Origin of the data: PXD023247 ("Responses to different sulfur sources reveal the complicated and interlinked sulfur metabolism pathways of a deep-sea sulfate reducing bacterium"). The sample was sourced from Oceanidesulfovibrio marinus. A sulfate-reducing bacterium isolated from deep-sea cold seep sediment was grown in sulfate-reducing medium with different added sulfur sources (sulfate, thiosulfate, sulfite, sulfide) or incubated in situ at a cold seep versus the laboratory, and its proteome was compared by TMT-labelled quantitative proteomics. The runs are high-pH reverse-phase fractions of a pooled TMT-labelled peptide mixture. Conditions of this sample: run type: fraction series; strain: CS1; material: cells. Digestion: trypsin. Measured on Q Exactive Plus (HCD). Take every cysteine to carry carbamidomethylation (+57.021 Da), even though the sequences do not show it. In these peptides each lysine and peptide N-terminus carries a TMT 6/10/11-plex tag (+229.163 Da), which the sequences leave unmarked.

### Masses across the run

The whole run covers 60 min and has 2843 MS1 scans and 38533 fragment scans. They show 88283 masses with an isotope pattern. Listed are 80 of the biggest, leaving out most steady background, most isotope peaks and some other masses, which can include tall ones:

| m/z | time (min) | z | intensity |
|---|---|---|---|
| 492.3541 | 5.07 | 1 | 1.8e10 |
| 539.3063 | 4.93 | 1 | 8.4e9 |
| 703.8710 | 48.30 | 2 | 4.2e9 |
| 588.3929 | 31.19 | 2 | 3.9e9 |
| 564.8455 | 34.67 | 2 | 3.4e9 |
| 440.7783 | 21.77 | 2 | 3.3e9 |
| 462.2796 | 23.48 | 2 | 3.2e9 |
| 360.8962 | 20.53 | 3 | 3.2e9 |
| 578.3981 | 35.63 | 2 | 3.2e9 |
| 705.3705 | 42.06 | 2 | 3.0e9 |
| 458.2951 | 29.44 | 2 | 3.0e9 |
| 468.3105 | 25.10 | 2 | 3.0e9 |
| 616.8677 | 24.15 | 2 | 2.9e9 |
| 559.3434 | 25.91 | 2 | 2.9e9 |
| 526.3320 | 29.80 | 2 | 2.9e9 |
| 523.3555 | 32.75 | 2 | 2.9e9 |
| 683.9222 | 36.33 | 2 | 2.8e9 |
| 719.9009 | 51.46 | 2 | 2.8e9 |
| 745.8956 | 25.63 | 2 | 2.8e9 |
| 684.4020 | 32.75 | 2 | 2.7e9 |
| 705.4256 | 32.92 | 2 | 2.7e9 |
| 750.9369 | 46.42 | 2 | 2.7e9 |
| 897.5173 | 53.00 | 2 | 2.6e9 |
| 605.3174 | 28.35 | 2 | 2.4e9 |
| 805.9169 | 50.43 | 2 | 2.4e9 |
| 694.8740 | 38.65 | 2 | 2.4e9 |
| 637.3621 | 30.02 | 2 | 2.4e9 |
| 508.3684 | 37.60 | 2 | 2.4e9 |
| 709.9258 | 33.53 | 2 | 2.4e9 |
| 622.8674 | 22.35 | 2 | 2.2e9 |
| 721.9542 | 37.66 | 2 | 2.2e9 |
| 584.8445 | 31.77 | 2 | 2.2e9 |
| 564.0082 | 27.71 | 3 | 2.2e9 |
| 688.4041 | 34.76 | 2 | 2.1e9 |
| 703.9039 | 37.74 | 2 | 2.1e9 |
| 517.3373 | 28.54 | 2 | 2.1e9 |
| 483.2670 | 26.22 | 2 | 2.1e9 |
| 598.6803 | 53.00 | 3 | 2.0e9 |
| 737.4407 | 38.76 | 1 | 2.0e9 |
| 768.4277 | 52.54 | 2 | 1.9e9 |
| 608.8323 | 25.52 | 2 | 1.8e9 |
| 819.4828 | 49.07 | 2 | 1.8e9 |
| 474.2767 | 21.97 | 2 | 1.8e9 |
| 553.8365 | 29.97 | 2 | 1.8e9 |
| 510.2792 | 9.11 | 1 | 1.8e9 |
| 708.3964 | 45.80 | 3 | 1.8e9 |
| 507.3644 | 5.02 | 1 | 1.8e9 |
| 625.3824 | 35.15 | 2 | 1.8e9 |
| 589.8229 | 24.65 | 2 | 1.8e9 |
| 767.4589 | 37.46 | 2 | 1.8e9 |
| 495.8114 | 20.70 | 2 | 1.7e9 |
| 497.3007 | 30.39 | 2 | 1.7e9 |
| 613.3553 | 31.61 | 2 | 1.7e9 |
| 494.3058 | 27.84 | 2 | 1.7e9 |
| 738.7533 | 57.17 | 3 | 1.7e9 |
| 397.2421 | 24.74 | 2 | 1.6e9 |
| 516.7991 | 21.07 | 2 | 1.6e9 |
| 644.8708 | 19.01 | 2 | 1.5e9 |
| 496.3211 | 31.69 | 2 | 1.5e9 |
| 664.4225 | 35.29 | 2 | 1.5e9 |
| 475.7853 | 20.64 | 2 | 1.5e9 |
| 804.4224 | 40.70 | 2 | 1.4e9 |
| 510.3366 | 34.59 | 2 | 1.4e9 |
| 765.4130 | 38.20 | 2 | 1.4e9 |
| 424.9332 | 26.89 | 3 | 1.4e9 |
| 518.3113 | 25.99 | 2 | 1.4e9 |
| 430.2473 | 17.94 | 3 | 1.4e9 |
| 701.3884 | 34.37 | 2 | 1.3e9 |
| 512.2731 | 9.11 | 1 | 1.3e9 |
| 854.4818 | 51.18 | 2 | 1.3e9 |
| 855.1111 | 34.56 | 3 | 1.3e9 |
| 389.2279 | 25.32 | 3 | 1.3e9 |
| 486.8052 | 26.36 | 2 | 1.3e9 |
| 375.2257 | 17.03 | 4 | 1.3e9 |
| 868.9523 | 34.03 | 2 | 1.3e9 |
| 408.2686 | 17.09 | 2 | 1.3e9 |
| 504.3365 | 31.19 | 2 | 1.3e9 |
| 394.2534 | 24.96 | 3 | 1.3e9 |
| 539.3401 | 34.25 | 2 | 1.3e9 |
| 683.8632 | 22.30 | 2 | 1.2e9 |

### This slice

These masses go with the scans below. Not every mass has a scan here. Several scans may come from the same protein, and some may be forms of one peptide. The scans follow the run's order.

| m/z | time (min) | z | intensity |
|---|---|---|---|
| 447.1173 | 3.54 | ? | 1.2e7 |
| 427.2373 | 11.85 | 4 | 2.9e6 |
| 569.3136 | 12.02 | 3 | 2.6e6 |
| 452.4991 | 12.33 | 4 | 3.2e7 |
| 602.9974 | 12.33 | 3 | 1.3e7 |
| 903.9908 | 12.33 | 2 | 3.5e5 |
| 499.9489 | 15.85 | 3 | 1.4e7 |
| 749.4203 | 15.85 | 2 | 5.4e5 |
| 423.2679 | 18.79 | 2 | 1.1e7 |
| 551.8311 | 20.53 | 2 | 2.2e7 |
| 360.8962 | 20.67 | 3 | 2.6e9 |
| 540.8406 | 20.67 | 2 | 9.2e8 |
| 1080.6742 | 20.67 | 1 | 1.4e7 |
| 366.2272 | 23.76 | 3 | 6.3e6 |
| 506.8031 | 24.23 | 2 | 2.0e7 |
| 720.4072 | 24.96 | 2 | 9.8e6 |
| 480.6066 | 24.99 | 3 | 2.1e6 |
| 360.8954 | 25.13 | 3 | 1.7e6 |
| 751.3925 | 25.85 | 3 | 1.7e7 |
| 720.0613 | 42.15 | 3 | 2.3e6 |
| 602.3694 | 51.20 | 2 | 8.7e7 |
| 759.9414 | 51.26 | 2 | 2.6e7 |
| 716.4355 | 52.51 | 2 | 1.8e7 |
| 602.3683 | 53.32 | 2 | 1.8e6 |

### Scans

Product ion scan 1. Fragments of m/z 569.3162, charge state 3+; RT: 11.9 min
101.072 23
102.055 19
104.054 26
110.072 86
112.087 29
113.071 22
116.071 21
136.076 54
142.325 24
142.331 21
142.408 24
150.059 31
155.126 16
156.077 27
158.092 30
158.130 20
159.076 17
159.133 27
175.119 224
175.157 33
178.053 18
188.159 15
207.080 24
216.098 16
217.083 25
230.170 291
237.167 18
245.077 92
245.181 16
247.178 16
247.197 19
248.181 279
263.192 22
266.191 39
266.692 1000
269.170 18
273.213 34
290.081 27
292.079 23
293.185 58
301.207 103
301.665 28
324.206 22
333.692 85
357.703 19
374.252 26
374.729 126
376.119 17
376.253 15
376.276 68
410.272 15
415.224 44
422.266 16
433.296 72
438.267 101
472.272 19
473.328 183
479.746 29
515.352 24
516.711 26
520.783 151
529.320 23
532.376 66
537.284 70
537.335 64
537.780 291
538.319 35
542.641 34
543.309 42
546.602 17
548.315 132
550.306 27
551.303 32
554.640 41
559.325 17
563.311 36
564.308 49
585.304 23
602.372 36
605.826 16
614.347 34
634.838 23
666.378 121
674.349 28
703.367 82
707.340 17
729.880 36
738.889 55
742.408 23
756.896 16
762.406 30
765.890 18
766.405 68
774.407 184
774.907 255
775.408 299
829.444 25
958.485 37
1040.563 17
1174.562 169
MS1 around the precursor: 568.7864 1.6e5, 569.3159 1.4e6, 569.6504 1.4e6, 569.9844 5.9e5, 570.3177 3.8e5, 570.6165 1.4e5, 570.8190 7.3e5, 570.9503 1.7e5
Interpreted peaks: {"175.119": "y1", "532.376": "y2", "266.692": "y2^2", "324.206": "y3^2", "374.729": "y4^2", "1040.563": "y6", "520.783": "y6^2", "585.304": "y7^2", "634.838": "y8^2", "703.367": "y9^2", "301.207": "b1", "438.267": "b2", "537.335": "b3", "269.170": "b3^2", "666.378": "b4", "333.692": "b4^2", "829.444": "b5", "415.224": "b5^2", "958.485": "b6", "479.746": "b6^2", "1174.562": "b8", "766.405": "b9^2", "158.092": "y1-NH3", "515.352": "y2-NH3", "273.213": "a1", "410.272": "a2", "563.311": "prec-H2O^3", "217.083": "int. TD", "102.055": "imm E", "110.072": "imm H", "112.087": "imm R-NH3", "136.076": "imm Y", "230.170": "tag ion"}
Best hit: AHVEYETDKR
Reliability: high
Protein: Elongation factor Tu (tuf, A0ABX6NCX7)

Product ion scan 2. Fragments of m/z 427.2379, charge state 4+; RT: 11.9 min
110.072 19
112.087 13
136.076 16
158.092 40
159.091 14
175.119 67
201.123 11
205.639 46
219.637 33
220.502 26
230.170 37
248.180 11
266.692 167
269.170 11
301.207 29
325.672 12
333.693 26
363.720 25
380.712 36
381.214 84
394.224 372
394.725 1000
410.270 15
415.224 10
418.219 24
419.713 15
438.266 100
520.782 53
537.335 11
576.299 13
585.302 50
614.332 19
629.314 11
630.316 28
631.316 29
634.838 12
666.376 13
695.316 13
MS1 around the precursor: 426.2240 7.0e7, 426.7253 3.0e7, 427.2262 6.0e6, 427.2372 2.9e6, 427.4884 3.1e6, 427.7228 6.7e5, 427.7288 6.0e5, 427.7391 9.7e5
The same neutral mass as scan 1, at another charge and at about the same time. Recurring here: scan 1's b4, b4^2, b5^2, y1, y2^2, y6^2, y7^2 and y8^2.
Interpreted peaks: {"175.119": "y1", "266.692": "y2^2", "520.782": "y6^2", "585.302": "y7^2", "634.838": "y8^2", "301.207": "b1", "438.266": "b2", "219.637": "b2^2", "537.335": "b3", "269.170": "b3^2", "666.376": "b4", "333.693": "b4^2", "415.224": "b5^2", "158.092": "y1-NH3", "576.299": "y7-H2O^2", "410.270": "a2", "110.072": "imm H", "112.087": "imm R-NH3", "136.076": "imm Y", "230.170": "tag ion"}
Best hit: AHVEYETDKR
Reliability: high
Protein: Elongation factor Tu (tuf, A0ABX6NCX7)

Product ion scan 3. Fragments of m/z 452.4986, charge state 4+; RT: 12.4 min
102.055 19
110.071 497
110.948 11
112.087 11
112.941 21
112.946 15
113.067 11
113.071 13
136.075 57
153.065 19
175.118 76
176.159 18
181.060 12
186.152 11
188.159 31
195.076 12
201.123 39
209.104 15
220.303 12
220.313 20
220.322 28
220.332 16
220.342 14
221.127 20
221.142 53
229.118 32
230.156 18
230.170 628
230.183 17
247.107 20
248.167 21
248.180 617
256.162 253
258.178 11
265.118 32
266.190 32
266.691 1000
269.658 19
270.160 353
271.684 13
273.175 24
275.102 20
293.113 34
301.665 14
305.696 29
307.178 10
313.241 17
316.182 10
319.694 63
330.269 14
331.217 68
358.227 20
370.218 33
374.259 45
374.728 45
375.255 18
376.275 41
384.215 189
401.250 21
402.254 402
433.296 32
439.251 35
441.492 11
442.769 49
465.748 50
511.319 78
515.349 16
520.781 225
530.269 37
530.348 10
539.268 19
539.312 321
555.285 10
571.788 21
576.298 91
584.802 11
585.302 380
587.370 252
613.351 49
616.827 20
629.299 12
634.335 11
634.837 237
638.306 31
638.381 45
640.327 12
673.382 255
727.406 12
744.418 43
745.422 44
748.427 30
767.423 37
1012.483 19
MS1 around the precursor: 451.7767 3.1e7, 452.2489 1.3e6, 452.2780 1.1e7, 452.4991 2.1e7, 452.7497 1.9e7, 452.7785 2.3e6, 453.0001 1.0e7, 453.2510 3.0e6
Compared with scan 1, the neutral mass is about 101.04 Da heavier. Recurring here: scan 1's y1, y2^2, y4^2, y6^2, y7^2 and y8^2. Moved by the same mass, divided by the ion's charge: that scan's b1 to 402.254 (b2 here), b2 to 539.312 (b3 here), b3 to 638.381 (b4 here), b3^2 to 319.694 (b4^2 here), b4 to 767.423 (b5 here).
Interpreted peaks: {"175.118": "y1", "266.691": "y2^2", "374.728": "y4^2", "439.251": "y5^2", "520.781": "y6^2", "585.302": "y7^2", "634.837": "y8^2", "331.217": "b1", "402.254": "b2", "539.312": "b3", "270.160": "b3^2", "638.381": "b4", "319.694": "b4^2", "767.423": "b5", "384.215": "b5^2", "465.748": "b6^2", "530.269": "b7^2", "638.306": "b9^2", "515.349": "y2-NH3", "258.178": "y2-NH3^2", "576.298": "y7-H2O^2", "571.788": "b8-H2O^2", "629.299": "b9-H2O^2", "374.259": "a2", "511.319": "a3", "201.123": "int. VE-CO", "209.104": "int. AH", "229.118": "int. VE", "265.118": "int. EY-CO", "275.102": "int. EY-H2O", "293.113": "int. EY", "102.055": "imm E", "110.071": "imm H", "112.087": "imm R-NH3", "136.075": "imm Y", "230.170": "tag ion"}
Best hit: TAHVEYETDKR
Reliability: high
Protein: Elongation factor Tu (tuf, A0ABX6NCX7)

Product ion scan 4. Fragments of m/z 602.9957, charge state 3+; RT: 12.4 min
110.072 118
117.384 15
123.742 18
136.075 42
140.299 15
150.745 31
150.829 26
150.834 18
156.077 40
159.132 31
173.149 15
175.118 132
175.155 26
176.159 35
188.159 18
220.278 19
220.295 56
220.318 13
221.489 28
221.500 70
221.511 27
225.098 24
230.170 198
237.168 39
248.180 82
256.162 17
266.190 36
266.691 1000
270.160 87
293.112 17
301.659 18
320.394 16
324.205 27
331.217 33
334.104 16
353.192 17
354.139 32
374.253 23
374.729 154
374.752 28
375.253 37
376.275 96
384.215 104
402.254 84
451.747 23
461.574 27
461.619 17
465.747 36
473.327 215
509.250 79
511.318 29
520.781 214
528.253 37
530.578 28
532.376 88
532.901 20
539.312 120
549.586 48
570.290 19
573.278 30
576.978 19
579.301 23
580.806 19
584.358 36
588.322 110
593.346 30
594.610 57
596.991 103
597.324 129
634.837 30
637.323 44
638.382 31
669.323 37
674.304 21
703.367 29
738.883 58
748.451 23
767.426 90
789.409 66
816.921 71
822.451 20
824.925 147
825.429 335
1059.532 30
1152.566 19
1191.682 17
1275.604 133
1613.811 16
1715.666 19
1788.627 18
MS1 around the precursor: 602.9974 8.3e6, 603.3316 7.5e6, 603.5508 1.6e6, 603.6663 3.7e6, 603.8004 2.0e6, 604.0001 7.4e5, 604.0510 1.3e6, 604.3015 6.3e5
The same neutral mass as scan 3, at another charge and at about the same time. The peaks in common include scan 3's b5, b5^2, b6^2, y1, y2^2, y4^2, y6^2 and y8^2.
Interpreted peaks: {"175.118": "y1", "532.376": "y2", "266.691": "y2^2", "324.205": "y3^2", "748.451": "y4", "374.729": "y4^2", "520.781": "y6^2", "634.837": "y8^2", "703.367": "y9^2", "738.883": "y10^2", "331.217": "b1", "402.254": "b2", "539.312": "b3", "270.160": "b3^2", "638.382": "b4", "767.426": "b5", "384.215": "b5^2", "465.747": "b6^2", "1059.532": "b7", "1275.604": "b9", "1152.566": "y7-NH3", "511.318": "a3", "596.991": "prec-H2O^3", "597.324": "prec-NH3^3", "293.112": "int. EY", "110.072": "imm H", "136.075": "imm Y", "230.170": "tag ion"}
Best hit: TAHVEYETDKR
Reliability: high
Protein: Elongation factor Tu (tuf, A0ABX6NCX7)

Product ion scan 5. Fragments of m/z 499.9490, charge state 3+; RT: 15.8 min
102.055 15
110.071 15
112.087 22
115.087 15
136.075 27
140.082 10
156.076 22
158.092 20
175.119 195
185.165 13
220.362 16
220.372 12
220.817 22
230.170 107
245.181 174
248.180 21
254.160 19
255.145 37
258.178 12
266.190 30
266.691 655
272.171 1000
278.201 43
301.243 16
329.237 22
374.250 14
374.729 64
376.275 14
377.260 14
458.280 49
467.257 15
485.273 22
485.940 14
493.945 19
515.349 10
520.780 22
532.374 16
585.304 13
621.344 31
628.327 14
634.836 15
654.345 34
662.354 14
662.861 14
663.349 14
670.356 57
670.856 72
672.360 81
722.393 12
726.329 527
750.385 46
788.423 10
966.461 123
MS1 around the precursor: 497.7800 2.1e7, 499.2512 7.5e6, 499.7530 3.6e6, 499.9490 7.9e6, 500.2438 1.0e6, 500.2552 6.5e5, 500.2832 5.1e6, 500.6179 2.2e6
Relative to scan 2, this peptide measures about 208.10 Da lighter. Shared peaks include that scan's y1, y2^2, y6^2 and y7^2. Moved by the same mass: scan 2's b3 to 329.237 (b1 here), b4 to 458.280 (b2 here).
Interpreted peaks: {"175.119": "y1", "532.374": "y2", "266.691": "y2^2", "374.729": "y4^2", "520.780": "y6^2", "585.304": "y7^2", "329.237": "b1", "458.280": "b2", "621.344": "b3", "750.385": "b4", "966.461": "b6", "158.092": "y1-NH3", "515.349": "y2-NH3", "258.178": "y2-NH3^2", "301.243": "a1", "722.393": "a4", "493.945": "prec-H2O^3", "102.055": "imm E", "112.087": "imm R-NH3", "136.075": "imm Y", "230.170": "tag ion"}
Best hit: VEYETDKR
Reliability: high
Protein: Elongation factor Tu (tuf, A0ABX6NCX7)

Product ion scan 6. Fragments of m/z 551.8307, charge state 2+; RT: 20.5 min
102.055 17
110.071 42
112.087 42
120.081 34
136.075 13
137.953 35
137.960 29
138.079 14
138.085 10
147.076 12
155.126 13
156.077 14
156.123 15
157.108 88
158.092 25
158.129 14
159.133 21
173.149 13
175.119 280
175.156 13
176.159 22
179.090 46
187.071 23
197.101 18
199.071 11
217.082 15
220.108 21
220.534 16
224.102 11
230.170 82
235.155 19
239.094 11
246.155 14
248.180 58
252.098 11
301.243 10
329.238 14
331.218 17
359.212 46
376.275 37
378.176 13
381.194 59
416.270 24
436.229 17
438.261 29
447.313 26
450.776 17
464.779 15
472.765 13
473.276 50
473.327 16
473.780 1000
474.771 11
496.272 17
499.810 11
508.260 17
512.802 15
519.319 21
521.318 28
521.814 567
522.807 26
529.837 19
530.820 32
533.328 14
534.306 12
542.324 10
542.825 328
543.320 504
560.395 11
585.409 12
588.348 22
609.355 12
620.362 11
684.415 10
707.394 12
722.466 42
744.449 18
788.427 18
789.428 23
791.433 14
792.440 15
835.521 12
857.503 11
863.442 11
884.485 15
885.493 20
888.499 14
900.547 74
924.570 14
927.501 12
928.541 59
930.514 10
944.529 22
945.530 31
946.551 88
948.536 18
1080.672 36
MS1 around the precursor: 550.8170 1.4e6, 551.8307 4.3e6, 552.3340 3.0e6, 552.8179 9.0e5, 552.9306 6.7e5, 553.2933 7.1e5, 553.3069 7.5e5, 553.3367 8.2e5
Interpreted peaks: -
Best hit: no confident match

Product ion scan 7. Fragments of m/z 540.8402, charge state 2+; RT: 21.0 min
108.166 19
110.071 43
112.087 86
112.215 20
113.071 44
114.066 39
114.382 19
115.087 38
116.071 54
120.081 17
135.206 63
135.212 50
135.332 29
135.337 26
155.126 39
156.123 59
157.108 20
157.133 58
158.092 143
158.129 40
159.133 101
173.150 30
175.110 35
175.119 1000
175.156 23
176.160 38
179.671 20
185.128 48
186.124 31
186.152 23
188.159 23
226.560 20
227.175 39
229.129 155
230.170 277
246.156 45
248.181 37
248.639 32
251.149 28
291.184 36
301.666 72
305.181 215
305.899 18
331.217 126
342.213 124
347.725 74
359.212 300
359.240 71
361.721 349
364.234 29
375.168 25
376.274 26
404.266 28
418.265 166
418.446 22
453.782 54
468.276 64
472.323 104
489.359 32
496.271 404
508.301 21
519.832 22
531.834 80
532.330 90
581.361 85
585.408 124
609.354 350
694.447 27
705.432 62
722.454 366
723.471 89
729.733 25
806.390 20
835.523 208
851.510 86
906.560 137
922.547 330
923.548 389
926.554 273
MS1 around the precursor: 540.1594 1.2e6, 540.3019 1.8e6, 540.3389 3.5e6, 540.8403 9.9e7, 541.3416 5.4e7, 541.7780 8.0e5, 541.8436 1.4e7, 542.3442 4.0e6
Interpreted peaks: {"175.119": "y1", "246.156": "y2", "359.240": "y3", "472.323": "y4", "585.408": "y5", "359.212": "b1", "496.271": "b2", "609.354": "b3", "361.721": "b4^2", "835.523": "b5", "418.265": "b5^2", "906.560": "b6", "453.782": "b6^2", "157.108": "y1-H2O", "158.092": "y1-NH3", "229.129": "y2-NH3", "342.213": "y3-NH3", "331.217": "a1", "468.276": "a2", "581.361": "a3", "531.834": "prec-H2O^2", "532.330": "prec-NH3^2", "157.133": "int. LA-CO", "185.128": "int. LA", "227.175": "int. IL", "251.149": "int. HI", "364.234": "int. HIL", "110.071": "imm H", "112.087": "imm R-NH3", "230.170": "tag ion"}
Best hit: EHILLAR
Reliability: high
Protein: Elongation factor Tu (tuf, A0ABX6NCX7)

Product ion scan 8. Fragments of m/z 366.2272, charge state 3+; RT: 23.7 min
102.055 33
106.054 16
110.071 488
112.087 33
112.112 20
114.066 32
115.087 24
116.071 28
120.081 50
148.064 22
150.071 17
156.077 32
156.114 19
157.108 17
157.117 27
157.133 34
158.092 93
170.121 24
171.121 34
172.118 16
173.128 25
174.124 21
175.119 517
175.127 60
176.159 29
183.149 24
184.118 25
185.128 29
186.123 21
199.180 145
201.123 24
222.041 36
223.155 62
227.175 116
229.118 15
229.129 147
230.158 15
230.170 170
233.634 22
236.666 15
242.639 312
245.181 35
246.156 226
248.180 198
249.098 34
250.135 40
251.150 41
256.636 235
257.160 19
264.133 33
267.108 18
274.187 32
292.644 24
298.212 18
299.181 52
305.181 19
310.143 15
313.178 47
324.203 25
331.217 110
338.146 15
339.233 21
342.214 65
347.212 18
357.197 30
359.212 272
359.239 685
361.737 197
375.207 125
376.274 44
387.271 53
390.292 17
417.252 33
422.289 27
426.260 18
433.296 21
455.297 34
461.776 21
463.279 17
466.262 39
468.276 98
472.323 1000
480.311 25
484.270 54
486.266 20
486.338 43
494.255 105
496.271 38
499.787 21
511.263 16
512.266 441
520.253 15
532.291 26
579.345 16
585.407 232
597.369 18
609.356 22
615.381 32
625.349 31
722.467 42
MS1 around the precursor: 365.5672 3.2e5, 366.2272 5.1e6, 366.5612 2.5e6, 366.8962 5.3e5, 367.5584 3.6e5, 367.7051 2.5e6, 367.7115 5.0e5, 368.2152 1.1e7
Interpreted peaks: -
Best hit: unknown

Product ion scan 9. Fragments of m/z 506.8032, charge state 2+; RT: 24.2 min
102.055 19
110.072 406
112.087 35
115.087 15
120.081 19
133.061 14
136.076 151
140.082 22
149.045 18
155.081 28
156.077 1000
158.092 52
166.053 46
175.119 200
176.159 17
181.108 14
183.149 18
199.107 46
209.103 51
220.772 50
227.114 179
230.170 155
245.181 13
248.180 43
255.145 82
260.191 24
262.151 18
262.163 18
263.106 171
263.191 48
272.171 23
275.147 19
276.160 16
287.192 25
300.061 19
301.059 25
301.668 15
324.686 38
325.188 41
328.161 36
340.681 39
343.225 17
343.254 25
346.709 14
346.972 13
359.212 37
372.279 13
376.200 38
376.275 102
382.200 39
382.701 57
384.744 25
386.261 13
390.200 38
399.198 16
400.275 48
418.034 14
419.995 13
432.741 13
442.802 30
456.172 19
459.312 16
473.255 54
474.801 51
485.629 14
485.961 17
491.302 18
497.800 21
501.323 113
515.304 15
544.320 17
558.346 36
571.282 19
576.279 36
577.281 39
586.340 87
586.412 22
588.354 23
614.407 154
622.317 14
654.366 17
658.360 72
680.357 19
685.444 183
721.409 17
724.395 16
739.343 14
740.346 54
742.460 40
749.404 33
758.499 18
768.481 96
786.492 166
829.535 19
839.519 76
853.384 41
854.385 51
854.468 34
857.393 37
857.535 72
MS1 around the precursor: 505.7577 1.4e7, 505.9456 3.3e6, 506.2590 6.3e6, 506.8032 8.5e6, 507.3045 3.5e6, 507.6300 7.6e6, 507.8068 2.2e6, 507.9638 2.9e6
Interpreted peaks: {"156.077": "y1", "227.114": "y2", "328.161": "y3", "399.198": "y4", "287.192": "b1", "400.275": "b2", "501.323": "b3", "614.407": "b4", "685.444": "b5", "786.492": "b6", "857.535": "b7", "209.103": "y2-H2O", "768.481": "b6-H2O", "839.519": "b7-H2O", "372.279": "a2", "586.412": "a4", "758.499": "a6", "829.535": "a7", "497.800": "prec-H2O^2", "110.072": "imm H", "230.170": "tag ion"}
Best hit: GITIATAH
Reliability: high
Protein: Elongation factor Tu (tuf, A0ABX6NCX7)

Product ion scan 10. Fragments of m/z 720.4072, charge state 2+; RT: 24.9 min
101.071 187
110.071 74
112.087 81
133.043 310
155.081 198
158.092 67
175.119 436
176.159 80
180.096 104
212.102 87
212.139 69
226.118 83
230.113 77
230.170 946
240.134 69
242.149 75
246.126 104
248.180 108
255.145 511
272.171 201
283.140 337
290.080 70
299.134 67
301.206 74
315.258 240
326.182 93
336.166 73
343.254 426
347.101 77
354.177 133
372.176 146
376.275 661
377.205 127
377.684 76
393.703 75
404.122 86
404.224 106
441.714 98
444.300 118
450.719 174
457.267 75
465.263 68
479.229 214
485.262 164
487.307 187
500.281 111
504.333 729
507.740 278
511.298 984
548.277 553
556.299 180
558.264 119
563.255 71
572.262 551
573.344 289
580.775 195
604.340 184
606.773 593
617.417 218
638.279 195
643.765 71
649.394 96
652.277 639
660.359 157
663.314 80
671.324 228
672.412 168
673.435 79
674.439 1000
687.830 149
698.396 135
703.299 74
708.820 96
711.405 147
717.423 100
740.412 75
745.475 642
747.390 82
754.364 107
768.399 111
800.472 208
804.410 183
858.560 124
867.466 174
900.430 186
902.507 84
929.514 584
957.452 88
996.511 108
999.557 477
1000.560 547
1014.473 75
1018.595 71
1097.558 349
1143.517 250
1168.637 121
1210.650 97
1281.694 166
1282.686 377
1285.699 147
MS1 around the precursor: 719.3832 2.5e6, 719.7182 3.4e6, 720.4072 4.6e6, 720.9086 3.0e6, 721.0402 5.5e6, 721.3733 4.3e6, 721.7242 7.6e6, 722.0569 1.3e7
Interpreted peaks: {"175.119": "y1", "272.171": "y2", "511.298": "y5", "768.399": "y7", "867.466": "y8", "996.511": "y9", "1097.558": "y10", "343.254": "b1", "444.300": "b2", "573.344": "b3", "672.412": "b4", "800.472": "b5", "929.514": "b6", "1168.637": "b9", "158.092": "y1-NH3", "255.145": "y2-NH3", "326.182": "y3-NH3", "315.258": "a1", "711.405": "prec-H2O^2", "240.134": "int. PAA", "101.071": "imm Q", "112.087": "imm R-NH3", "230.170": "tag ion"}
Best hit: LTEVQEPAAPR
Reliability: high
Protein: Sensory/regulatory protein RpfC (DQK91_13645, A0A6P1ZF91)
Apparently also in the isolation window: M(ox)PSVSGPGAQPGQITVTQR, charge 3, m/z 719.38; its peaks: y3 404.224, y5 604.340, b4 660.359, y6 717.423, b5 747.390, b6 804.410, y8 902.507, y9 999.557

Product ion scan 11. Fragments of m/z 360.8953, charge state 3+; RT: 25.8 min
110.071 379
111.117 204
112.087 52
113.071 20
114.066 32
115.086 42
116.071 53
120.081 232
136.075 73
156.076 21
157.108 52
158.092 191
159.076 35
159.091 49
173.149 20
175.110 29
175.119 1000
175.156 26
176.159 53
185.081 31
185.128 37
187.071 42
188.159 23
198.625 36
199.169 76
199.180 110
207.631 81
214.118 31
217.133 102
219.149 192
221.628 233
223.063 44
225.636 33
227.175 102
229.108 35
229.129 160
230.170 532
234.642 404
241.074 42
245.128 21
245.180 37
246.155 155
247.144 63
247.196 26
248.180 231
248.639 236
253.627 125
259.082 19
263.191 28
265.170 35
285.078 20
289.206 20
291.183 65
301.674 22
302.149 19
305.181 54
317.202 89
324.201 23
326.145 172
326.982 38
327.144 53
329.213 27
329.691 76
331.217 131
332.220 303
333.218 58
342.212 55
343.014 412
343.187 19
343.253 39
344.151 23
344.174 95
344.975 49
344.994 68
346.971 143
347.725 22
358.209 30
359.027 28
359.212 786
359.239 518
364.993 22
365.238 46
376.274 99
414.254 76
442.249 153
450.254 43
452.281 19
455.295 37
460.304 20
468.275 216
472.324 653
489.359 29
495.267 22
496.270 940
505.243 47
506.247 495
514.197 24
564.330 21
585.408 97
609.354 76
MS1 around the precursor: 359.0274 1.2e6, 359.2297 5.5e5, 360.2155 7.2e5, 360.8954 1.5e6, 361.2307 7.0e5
Same neutral mass as scan 7, at another charge, but 5 min later. The peaks in common include that scan's b1, b2, b3, y1, y2, y3, y4 and y5.
Interpreted peaks: {"175.119": "y1", "246.155": "y2", "359.239": "y3", "472.324": "y4", "585.408": "y5", "359.212": "b1", "496.270": "b2", "248.639": "b2^2", "609.354": "b3", "305.181": "b3^2", "157.108": "y1-H2O", "158.092": "y1-NH3", "229.129": "y2-NH3", "342.212": "y3-NH3", "455.295": "y4-NH3", "331.217": "a1", "468.275": "a2", "185.128": "int. LA", "199.180": "int. IL-CO", "227.175": "int. IL", "110.071": "imm H", "112.087": "imm R-NH3", "230.170": "tag ion"}
Best hit: EHILLAR
Reliability: high
Protein: Elongation factor Tu (tuf, A0ABX6NCX7)

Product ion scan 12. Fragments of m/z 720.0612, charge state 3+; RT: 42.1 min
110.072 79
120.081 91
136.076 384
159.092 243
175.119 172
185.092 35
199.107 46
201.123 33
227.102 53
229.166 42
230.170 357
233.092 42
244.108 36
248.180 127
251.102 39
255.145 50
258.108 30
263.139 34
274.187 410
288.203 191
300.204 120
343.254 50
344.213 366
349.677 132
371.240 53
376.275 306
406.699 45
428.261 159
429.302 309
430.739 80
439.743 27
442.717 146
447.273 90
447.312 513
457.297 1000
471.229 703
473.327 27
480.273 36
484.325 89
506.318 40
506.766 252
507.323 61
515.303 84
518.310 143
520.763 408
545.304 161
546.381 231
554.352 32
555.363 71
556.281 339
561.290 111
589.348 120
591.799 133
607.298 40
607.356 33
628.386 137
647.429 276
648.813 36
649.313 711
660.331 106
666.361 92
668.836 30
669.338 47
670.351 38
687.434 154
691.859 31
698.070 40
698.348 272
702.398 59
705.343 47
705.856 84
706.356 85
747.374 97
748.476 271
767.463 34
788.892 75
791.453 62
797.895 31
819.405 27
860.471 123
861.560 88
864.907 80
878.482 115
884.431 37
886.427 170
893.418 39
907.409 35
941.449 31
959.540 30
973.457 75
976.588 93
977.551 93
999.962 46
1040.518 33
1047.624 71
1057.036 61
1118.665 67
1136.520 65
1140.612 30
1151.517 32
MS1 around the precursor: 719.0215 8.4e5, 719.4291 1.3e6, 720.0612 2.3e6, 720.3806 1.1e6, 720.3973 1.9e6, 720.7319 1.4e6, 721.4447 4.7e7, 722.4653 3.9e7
Interpreted peaks: {"376.275": "y1", "447.312": "y2", "546.381": "y3", "647.429": "y4", "748.476": "y5", "861.560": "y6", "976.588": "y7", "1047.624": "y8", "1118.665": "y9", "561.290": "b3", "698.348": "b4", "349.677": "b4^2", "884.431": "b5", "442.717": "b5^2", "941.449": "b6", "471.229": "b6^2", "1040.518": "b7", "520.763": "b7^2", "556.281": "b8^2", "591.799": "b9^2", "649.313": "b10^2", "705.856": "b11^2", "429.302": "y2-H2O", "747.374": "b12-H2O^2", "797.895": "b13-H2O^2", "670.351": "a4", "201.123": "int. TV", "244.108": "int. WG", "258.108": "int. AAD", "110.072": "imm H", "159.092": "imm W", "230.170": "tag ion", "706.356": "b11^2 iso1"}
Best hit: AMEHWGVAADLTTVAK
Reliability: high
Protein: 4-aminobutyrate--2-oxoglutarate transaminase (gabT, A0A6P1ZDB3)

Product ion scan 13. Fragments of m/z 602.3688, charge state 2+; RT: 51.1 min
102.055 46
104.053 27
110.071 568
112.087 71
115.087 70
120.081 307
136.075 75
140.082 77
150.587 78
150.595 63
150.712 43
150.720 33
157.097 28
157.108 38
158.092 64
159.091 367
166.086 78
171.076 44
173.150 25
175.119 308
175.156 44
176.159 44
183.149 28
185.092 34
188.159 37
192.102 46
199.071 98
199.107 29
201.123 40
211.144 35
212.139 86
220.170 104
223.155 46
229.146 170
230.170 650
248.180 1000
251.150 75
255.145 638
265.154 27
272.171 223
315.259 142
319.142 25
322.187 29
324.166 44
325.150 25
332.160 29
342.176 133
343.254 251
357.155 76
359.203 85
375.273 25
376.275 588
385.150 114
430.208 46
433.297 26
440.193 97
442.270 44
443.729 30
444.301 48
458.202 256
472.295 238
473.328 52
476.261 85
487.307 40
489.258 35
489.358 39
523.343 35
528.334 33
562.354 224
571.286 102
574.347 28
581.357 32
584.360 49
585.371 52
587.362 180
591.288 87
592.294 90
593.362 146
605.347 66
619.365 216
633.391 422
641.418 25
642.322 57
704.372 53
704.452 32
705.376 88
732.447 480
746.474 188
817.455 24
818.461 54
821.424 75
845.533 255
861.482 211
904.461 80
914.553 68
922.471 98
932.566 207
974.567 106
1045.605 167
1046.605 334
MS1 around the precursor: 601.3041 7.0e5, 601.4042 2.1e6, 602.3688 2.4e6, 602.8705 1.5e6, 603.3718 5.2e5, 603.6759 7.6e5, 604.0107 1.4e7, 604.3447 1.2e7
Interpreted peaks: {"175.119": "y1", "272.171": "y2", "359.203": "y3", "585.371": "y5", "861.482": "y7", "343.254": "b1", "472.295": "b2", "619.365": "b3", "732.447": "b4", "845.533": "b5", "932.566": "b6", "157.108": "y1-H2O", "158.092": "y1-NH3", "255.145": "y2-NH3", "342.176": "y3-NH3", "914.553": "b6-H2O", "315.259": "a1", "444.301": "a2", "704.452": "a4", "593.362": "prec-H2O^2", "102.055": "imm E", "112.087": "imm R-NH3", "120.081": "imm F", "230.170": "tag ion"}
Best hit: LEFLLSPR
Reliability: high
Protein: V/A-type H+-transporting ATPase subunit E (E8L03_09905, A0ABX6NF81)

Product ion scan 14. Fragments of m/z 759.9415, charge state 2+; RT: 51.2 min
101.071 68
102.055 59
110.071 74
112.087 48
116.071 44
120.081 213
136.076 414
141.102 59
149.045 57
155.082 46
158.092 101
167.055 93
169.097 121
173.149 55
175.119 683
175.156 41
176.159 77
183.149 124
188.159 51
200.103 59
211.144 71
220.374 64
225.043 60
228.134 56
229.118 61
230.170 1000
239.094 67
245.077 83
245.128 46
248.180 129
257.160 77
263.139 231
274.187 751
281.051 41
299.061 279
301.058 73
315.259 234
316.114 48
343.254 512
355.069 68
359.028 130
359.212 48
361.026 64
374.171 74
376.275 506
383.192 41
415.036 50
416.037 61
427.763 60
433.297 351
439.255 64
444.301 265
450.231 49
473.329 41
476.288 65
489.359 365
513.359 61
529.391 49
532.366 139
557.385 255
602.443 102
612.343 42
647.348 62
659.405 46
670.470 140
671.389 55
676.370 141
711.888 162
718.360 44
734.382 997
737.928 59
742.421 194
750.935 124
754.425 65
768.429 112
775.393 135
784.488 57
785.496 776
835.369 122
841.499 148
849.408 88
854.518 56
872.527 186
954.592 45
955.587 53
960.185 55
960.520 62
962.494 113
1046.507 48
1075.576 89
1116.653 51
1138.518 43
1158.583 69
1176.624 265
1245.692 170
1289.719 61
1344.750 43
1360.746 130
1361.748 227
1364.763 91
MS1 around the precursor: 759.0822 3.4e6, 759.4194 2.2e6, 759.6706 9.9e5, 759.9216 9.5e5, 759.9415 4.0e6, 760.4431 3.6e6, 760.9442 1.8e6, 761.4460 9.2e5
Interpreted peaks: {"175.119": "y1", "274.187": "y2", "647.348": "y5", "734.382": "y6", "849.408": "y7", "962.494": "y8", "1075.576": "y9", "1176.624": "y10", "343.254": "b1", "444.301": "b2", "557.385": "b3", "670.470": "b4", "785.496": "b5", "872.527": "b6", "1116.653": "b8", "1245.692": "b9", "1344.750": "b10", "158.092": "y1-NH3", "257.160": "y2-NH3", "854.518": "b6-H2O", "315.259": "a1", "529.391": "a3", "750.935": "prec-H2O^2", "229.118": "int. ID", "245.128": "int. PF", "374.171": "int. PFE", "102.055": "imm E", "112.087": "imm R-NH3", "120.081": "imm F", "230.170": "tag ion"}
Best hit: LTIIDSPFEVR
Reliability: high
Protein: Sensory/regulatory protein RpfC (DQK91_13645, A0A6P1ZF91)

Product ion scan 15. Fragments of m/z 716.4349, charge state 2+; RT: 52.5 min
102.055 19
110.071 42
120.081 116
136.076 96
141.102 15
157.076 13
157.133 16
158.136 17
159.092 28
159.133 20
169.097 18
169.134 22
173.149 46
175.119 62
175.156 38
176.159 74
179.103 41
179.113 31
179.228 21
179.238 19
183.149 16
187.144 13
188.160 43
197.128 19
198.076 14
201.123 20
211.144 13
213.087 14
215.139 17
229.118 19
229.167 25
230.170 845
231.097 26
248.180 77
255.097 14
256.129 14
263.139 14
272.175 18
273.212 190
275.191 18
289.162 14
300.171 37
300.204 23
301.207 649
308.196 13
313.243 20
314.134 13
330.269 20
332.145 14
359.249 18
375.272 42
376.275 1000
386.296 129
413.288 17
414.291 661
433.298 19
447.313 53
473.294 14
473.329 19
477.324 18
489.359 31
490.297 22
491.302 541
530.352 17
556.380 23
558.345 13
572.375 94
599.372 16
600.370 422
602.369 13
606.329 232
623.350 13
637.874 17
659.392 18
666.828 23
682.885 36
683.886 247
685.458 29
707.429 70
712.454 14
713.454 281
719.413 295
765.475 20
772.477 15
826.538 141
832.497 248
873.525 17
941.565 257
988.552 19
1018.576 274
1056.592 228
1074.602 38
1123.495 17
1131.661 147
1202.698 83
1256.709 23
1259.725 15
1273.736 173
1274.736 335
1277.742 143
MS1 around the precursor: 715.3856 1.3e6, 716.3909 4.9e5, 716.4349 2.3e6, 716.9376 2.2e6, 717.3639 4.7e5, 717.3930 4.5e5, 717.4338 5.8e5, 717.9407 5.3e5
Interpreted peaks: {"376.275": "y1", "491.302": "y2", "606.329": "y3", "719.413": "y4", "832.497": "y5", "1018.576": "y6", "1131.661": "y7", "301.207": "b1", "414.291": "b2", "600.370": "b3", "713.454": "b4", "826.538": "b5", "941.565": "b6", "1056.592": "b7", "359.249": "y1-NH3", "473.294": "y2-H2O", "273.212": "a1", "386.296": "a2", "572.375": "a3", "685.458": "a4", "707.429": "prec-H2O^2", "201.123": "int. LD-CO", "229.118": "int. LD", "272.175": "int. LW-CO", "300.171": "int. LW", "159.092": "imm W", "230.170": "tag ion"}
Best hit: ALWLLDDK
Reliability: high
Protein: Sensory/regulatory protein RpfC (DQK91_13645, A0A6P1ZF91)

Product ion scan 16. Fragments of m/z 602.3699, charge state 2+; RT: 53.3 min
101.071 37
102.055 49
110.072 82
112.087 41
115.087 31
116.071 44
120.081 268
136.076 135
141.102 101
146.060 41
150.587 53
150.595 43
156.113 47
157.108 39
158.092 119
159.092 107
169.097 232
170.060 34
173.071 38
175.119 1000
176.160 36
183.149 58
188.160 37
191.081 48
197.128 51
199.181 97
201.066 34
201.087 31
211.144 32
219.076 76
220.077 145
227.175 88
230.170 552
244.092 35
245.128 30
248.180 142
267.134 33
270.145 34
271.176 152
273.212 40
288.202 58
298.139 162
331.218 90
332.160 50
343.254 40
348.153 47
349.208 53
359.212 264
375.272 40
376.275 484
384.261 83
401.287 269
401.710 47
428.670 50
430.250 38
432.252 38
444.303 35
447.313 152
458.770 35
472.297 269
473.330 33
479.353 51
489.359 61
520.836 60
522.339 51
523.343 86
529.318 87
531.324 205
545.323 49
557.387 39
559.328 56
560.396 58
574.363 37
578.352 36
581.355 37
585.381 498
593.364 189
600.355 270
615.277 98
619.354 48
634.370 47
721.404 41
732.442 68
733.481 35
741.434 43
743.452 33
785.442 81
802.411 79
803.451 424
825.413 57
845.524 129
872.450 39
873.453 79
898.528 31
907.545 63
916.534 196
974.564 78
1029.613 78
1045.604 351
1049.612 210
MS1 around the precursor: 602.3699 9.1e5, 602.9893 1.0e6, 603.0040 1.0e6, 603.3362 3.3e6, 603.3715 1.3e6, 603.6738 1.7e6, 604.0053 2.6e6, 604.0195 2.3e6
The same precursor as scan 13, but 2 min later. The peaks in common include that scan's b1, b2, b3, b4, b5, y1 and y5.
Interpreted peaks: {"175.119": "y1", "585.381": "y5", "343.254": "b1", "472.297": "b2", "619.354": "b3", "732.442": "b4", "845.524": "b5", "1029.613": "b7", "157.108": "y1-H2O", "158.092": "y1-NH3", "444.303": "a2", "593.364": "prec-H2O^2", "102.055": "imm E", "112.087": "imm R-NH3", "120.081": "imm F", "230.170": "tag ion"}
Best hit: LEFLLSPR
Reliability: medium
Not ruled out: ELGVEAK, very low
Protein: V/A-type H+-transporting ATPase subunit E (E8L03_09905, A0ABX6NF81), if the peptide is right

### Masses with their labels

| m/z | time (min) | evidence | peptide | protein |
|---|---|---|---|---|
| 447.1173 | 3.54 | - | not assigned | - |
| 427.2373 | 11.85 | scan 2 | AHVEYETDKR | tuf |
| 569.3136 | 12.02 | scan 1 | AHVEYETDKR | tuf |
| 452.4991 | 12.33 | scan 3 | TAHVEYETDKR | tuf |
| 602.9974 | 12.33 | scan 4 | TAHVEYETDKR | tuf |
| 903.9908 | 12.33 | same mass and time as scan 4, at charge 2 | TAHVEYETDKR | tuf |
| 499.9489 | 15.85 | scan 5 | VEYETDKR | tuf |
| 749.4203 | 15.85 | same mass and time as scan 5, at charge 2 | VEYETDKR | tuf |
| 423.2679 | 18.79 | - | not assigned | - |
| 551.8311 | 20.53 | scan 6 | not assigned | - |
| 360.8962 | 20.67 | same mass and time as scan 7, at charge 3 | EHILLAR | tuf |
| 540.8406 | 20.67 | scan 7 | EHILLAR | tuf |
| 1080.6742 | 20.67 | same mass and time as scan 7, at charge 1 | EHILLAR | tuf |
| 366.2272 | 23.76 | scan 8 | not assigned | - |
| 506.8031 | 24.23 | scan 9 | GITIATAH | tuf |
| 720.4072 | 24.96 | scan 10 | LTEVQEPAAPR | Sensory/regulatory protein RpfC (A0A6P1ZF91) |
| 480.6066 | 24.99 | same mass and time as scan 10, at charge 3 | LTEVQEPAAPR | Sensory/regulatory protein RpfC (A0A6P1ZF91) |
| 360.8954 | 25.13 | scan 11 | EHILLAR | tuf |
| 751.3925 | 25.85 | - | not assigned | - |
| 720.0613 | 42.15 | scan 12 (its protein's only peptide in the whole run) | AMEHWGVAADLTTVAK | gabT (rests on one peptide) |
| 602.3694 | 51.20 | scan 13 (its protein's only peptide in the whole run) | LEFLLSPR | V/A-type H+-transporting ATPase subunit E (A0ABX6NF81) (rests on one peptide) |
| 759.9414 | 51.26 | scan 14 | LTIIDSPFEVR | Sensory/regulatory protein RpfC (A0A6P1ZF91) |
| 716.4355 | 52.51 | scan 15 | ALWLLDDK | Sensory/regulatory protein RpfC (A0A6P1ZF91) |
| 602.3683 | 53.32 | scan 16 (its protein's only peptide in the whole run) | LEFLLSPR (uncertain) | V/A-type H+-transporting ATPase subunit E (A0ABX6NF81), if the peptide is right (rests on one peptide) |

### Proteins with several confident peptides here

- Scans 1, 2, 3, 4, 5, 7, 9 and 11: 5 peptides of Elongation factor Tu (tuf, A0ABX6NCX7). These scans cover residues 60-75 and 118-124 of its 397 residues.
- Scans 10, 14 and 15: 3 peptides of Sensory/regulatory protein RpfC (DQK91_13645, A0A6P1ZF91). These scans cover residues 61-68, 928-938 and 1094-1104 of its 1236 residues.